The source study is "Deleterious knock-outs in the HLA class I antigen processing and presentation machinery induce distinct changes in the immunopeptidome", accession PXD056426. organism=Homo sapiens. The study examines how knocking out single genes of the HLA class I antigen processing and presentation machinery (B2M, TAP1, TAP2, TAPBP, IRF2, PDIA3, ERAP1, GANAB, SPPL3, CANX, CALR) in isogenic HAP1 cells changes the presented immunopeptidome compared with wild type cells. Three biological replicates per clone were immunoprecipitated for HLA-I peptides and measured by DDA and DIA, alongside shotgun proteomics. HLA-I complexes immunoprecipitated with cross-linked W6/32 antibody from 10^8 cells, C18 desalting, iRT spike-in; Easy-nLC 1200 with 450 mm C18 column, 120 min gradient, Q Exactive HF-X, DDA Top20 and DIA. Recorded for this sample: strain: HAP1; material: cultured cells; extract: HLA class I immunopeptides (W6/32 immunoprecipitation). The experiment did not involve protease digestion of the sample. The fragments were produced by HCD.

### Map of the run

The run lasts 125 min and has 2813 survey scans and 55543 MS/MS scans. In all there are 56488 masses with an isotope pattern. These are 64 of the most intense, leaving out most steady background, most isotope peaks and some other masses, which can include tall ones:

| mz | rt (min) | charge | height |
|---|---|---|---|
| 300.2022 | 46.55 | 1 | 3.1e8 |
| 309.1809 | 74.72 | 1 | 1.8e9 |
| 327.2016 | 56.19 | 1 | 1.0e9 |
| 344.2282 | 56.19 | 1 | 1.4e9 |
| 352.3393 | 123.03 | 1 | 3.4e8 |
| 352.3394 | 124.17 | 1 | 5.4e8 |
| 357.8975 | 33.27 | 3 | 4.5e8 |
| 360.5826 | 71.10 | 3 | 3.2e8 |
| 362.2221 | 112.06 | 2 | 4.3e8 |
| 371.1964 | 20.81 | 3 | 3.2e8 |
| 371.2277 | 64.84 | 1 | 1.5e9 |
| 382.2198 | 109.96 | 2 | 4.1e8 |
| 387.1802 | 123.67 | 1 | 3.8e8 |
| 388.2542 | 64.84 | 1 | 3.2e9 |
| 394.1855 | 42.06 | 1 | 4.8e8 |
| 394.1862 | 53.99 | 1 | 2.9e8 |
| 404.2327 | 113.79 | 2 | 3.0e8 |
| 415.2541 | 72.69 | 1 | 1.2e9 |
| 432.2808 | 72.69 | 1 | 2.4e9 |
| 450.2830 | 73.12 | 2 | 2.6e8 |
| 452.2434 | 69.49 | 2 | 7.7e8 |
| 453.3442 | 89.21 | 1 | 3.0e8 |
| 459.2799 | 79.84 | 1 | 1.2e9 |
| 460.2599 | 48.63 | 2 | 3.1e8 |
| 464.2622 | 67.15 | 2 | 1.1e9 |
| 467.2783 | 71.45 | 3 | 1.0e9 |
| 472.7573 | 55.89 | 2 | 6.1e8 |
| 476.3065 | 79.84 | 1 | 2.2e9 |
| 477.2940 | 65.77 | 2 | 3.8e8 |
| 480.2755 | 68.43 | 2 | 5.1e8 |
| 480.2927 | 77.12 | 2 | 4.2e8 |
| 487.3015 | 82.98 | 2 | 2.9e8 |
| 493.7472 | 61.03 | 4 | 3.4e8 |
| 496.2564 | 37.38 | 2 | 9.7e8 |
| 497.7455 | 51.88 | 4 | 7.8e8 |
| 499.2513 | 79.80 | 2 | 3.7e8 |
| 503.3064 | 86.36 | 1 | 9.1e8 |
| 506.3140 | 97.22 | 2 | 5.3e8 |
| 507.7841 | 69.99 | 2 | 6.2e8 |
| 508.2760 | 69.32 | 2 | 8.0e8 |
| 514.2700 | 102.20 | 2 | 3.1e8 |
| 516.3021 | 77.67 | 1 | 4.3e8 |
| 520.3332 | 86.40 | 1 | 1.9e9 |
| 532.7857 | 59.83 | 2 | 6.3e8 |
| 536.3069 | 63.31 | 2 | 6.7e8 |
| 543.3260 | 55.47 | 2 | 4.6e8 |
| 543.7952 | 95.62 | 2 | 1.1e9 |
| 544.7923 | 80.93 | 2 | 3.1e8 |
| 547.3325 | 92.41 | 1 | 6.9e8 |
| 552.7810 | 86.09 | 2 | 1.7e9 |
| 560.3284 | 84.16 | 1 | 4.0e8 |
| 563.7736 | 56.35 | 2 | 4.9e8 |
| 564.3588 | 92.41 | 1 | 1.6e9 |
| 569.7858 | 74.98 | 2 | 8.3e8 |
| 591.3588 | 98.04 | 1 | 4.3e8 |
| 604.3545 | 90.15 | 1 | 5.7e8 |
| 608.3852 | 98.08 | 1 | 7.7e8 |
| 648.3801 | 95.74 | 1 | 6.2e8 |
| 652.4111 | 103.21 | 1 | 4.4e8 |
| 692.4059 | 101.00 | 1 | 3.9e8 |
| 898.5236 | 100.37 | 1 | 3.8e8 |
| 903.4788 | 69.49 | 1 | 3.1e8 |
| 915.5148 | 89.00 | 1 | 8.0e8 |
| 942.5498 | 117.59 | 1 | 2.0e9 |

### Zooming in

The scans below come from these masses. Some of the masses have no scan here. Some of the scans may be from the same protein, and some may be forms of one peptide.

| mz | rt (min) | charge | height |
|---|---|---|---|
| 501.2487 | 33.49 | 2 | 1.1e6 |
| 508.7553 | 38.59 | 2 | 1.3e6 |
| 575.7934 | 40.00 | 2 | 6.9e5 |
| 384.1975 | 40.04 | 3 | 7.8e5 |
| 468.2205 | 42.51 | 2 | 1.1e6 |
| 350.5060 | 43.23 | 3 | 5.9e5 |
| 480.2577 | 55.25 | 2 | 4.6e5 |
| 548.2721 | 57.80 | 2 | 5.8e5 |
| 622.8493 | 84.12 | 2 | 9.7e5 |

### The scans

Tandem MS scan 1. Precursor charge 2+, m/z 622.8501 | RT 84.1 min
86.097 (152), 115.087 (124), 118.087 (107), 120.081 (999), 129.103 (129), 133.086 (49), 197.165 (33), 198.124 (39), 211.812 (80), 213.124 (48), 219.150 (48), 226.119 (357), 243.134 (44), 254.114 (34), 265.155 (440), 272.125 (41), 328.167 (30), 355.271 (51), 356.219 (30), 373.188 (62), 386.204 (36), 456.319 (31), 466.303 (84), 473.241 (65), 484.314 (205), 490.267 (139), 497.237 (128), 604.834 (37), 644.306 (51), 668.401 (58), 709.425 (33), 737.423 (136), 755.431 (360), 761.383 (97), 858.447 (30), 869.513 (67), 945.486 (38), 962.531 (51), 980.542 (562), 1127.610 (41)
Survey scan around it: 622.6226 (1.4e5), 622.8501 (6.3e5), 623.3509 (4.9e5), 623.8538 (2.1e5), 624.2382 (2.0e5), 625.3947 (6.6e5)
Putative peptide: KLLEPSSPQFV - secure
Protein: Fanconi anemia group I protein (FANCI, Q9NVI1)
Interpreted peaks:
118.087,y1
265.155,y2
490.267,y4
761.383,y7
355.271,b3
484.314,b4
668.401,b6
755.431,b7
980.542,b9
1127.610,b10
473.241,y4-NH3
466.303,b4-H2O
737.423,b7-H2O
962.531,b9-H2O
456.319,a4
198.124,internal PQ-CO
226.119,internal PQ
243.134,internal LE
254.114,internal PSS-H2O
272.125,internal PSS
356.219,internal LLE
373.188,internal PQF
497.237,internal PSSPQ
644.306,internal PSSPQF
86.097,imm(L/I)
120.081,imm(F)

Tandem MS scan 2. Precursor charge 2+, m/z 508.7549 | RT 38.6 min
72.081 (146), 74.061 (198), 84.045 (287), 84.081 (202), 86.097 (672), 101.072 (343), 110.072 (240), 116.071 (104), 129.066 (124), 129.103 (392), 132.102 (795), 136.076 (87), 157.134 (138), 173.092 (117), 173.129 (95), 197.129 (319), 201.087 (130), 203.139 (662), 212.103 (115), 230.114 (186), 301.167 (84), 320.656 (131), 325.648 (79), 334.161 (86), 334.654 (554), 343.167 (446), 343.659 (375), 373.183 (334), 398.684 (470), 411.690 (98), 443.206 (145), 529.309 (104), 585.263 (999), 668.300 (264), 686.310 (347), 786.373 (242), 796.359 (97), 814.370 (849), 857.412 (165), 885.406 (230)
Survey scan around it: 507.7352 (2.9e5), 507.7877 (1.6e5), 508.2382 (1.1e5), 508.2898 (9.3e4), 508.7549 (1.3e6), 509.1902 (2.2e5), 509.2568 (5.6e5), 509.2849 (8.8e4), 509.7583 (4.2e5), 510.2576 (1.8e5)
Putative peptide: RESPDTQAL - secure
Protein: Transmembrane protein 44 (TMEM44, Q2T9K0)
Interpreted peaks:
132.102,y1
203.139,y2
373.183,b3
585.263,b5
686.310,b6
343.659,b6++
814.370,b7
885.406,b8
443.206,b8++
668.300,b6-H2O
334.654,b6-H2O++
796.359,b7-H2O
398.684,b7-H2O++
786.373,a7
857.412,a8
212.103,internal TQ-H2O
230.114,internal TQ
74.061,imm(T)
84.045,imm(E-H2O)
86.097,imm(L/I)
101.072,imm(Q)

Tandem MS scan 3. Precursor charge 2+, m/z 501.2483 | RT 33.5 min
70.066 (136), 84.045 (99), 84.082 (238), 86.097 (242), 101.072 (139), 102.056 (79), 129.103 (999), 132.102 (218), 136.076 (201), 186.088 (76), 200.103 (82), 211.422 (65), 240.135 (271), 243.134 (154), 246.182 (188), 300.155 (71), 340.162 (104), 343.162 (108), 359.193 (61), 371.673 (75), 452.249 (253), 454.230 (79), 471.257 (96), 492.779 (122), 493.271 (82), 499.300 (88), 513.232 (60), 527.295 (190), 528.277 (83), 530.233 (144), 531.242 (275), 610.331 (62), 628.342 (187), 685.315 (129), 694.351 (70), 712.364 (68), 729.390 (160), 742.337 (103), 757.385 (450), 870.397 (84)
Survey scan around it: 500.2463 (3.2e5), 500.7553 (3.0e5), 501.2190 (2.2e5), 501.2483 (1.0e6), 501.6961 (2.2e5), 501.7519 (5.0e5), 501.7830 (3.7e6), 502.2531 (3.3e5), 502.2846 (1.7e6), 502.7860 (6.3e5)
Putative peptide: KETGDPGGQL - secure
Protein: Helicase MOV-10 (MOV10, Q9HCE1)
Interpreted peaks:
132.102,y1
471.257,y5
359.193,b3
531.242,b5
685.315,b7
343.162,b7++
742.337,b8
371.673,b8++
870.397,b9
243.134,y2-NH3
300.155,y3-NH3
454.230,y5-NH3
240.135,b2-H2O
513.232,b5-H2O
340.162,internal PGGQ
70.066,imm(P)
84.045,imm(E-H2O)
84.082,imm(K-NH3)
86.097,imm(L/I)
101.072,imm(Q)
102.056,imm(E)

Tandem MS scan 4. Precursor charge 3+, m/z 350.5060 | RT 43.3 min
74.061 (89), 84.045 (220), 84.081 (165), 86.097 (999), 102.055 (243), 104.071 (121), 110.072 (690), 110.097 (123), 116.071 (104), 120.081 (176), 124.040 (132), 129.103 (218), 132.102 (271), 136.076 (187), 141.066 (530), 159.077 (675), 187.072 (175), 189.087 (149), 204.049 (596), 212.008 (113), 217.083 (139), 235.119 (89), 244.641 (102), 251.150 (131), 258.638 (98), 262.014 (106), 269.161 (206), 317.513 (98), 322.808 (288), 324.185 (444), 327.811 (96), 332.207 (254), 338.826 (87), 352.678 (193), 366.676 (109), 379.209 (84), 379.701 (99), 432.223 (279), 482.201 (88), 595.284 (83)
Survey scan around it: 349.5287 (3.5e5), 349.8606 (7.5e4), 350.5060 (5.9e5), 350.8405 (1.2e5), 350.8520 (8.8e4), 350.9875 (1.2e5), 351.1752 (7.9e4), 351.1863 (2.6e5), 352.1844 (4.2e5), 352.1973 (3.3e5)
Putative peptide: GESEHQLHL - secure
Protein: Serologically defined colon cancer antigen 8 (SDCCAG8, Q86SQ7)
Interpreted peaks:
132.102,y1
269.161,y2
324.185,y5++
432.223,y7++
187.072,b2
251.150,y2-H2O
379.701,y6-H2O++
159.077,a2
189.087,internal ES-CO
217.083,internal ES
379.209,internal HQL
482.201,internal SEHQ
84.045,imm(E-H2O)
86.097,imm(L/I)
102.055,imm(E)
110.072,imm(H)

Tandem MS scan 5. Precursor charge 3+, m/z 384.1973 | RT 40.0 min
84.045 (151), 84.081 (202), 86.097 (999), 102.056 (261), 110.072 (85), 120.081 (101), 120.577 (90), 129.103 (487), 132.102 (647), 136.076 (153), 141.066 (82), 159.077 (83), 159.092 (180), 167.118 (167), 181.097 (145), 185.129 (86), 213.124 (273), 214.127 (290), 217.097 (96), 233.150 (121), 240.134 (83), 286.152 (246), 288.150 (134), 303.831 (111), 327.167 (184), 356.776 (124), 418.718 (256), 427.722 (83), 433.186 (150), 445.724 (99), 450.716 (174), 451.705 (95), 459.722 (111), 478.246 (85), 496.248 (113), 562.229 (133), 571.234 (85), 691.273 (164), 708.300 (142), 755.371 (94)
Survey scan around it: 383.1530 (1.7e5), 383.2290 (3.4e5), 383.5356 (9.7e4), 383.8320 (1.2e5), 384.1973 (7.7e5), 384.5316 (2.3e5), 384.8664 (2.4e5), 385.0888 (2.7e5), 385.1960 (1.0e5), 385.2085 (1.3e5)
Putative peptide: REM[Oxidation]EEKVTL - secure
Protein: Serine/threonine-protein kinase Nek9 (NEK9, Q8TD19)
Interpreted peaks:
132.102,y1
233.150,y2
286.152,b2
433.186,b3
217.097,b3++
562.229,b4
691.273,b5
459.722,b7++
755.371,b6-CH4SO
450.716,b7-H2O++
84.045,imm(E-H2O)
84.081,imm(K-NH3)
86.097,imm(L/I)
102.056,imm(E)

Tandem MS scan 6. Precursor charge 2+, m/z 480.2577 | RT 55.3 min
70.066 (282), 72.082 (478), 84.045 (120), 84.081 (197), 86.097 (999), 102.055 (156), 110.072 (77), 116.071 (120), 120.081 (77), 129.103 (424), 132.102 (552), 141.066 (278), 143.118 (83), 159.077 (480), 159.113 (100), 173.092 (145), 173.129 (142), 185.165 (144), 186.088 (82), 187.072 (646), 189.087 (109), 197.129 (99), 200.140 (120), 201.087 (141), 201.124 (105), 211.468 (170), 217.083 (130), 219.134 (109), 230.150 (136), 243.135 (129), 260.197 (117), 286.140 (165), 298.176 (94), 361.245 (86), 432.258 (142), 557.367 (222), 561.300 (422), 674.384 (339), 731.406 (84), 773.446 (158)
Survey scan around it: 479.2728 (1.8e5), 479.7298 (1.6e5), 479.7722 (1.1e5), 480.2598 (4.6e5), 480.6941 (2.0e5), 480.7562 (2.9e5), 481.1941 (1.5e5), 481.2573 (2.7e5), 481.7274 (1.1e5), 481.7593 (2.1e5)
Putative peptide: GEDTPVTKL - secure
Protein: DENN domain-containing protein 5A (DENND5A, Q6IQ26)
Interpreted peaks:
132.102,y1
260.197,y2
361.245,y3
557.367,y5
773.446,y7
187.072,b2
159.077,a2
173.129,internal VT-CO
189.087,internal DT-CO
197.129,internal PV
201.124,internal VT
217.083,internal DT
230.150,internal TK
298.176,internal TPV
70.066,imm(P)
72.082,imm(V)
84.045,imm(E-H2O)
84.081,imm(K-NH3)
86.097,imm(L/I)
102.055,imm(E)

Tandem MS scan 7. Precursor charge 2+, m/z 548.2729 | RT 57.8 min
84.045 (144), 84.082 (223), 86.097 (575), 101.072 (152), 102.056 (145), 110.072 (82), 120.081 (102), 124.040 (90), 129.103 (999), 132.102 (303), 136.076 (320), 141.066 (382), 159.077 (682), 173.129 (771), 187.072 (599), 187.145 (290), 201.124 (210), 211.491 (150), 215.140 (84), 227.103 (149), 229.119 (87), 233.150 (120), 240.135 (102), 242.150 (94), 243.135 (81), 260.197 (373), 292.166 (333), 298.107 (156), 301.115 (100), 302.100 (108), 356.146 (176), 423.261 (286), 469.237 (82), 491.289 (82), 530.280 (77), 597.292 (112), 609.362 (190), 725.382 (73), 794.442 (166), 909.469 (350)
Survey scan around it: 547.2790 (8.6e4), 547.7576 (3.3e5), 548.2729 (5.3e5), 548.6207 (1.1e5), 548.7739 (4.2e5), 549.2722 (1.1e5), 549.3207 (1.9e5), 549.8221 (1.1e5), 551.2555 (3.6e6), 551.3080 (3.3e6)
Putative peptide: GEDGQSVYKL - secure
Protein: Serine/threonine-protein kinase TBK1 (TBK1, Q9UHD2)
Interpreted peaks:
132.102,y1
260.197,y2
423.261,y3
609.362,y5
794.442,y7
909.469,y8
187.072,b2
302.100,b3
159.077,a2
292.166,internal YK
301.115,internal DGQ
84.045,imm(E-H2O)
84.082,imm(K-NH3)
86.097,imm(L/I)
101.072,imm(Q)
102.056,imm(E)
136.076,imm(Y)

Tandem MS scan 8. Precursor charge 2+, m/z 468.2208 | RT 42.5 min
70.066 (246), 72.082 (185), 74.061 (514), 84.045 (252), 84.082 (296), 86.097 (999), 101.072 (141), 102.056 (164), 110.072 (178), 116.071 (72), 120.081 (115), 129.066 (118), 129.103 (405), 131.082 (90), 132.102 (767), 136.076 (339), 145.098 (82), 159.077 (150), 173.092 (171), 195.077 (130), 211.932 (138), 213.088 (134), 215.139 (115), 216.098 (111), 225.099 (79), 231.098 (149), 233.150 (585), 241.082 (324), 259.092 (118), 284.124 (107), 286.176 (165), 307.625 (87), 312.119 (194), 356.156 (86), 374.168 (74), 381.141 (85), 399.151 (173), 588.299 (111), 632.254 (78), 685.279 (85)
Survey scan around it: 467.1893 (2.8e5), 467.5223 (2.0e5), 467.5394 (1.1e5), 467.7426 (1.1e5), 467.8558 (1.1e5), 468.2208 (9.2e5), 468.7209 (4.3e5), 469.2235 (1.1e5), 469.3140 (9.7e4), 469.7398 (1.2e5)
Putative peptide: EEASSQATL - secure
Protein: Fanconi anemia group I protein (FANCI, Q9NVI1)
Interpreted peaks:
132.102,y1
233.150,y2
259.092,b2
632.254,b6
215.139,y2-H2O
286.176,y3-H2O
588.299,y6-H2O
241.082,b2-H2O
312.119,b3-H2O
399.151,b4-H2O
685.279,b7-H2O
102.056,a1
231.098,a2
131.082,internal AS-CO
145.098,internal AT-CO
159.077,internal AS
173.092,internal AT
216.098,internal SQ
374.168,internal ASSQ
74.061,imm(T)
84.045,imm(E-H2O)
86.097,imm(L/I)
101.072,imm(Q)

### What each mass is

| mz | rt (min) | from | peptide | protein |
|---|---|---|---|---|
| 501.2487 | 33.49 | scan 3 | KETGDPGGQL | MOV10 |
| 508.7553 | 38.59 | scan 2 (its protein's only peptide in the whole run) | RESPDTQAL | TMEM44 (rests on one peptide) |
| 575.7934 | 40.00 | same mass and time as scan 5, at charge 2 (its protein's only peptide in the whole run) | REM[Oxidation]EEKVTL | NEK9 (rests on one peptide) |
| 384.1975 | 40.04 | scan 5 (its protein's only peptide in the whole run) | REM[Oxidation]EEKVTL | NEK9 (rests on one peptide) |
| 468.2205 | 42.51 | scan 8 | EEASSQATL | FANCI |
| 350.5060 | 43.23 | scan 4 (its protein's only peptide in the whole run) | GESEHQLHL | SDCCAG8 (rests on one peptide) |
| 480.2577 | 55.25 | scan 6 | GEDTPVTKL | DENND5A |
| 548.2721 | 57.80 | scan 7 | GEDGQSVYKL | TBK1 |
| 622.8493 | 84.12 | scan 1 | KLLEPSSPQFV | FANCI |

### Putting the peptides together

- Scans 1 and 8: 2 peptides of Fanconi anemia group I protein (FANCI, Q9NVI1). These scans cover residues 994-1004 and 1117-1125 of its 1328 residues.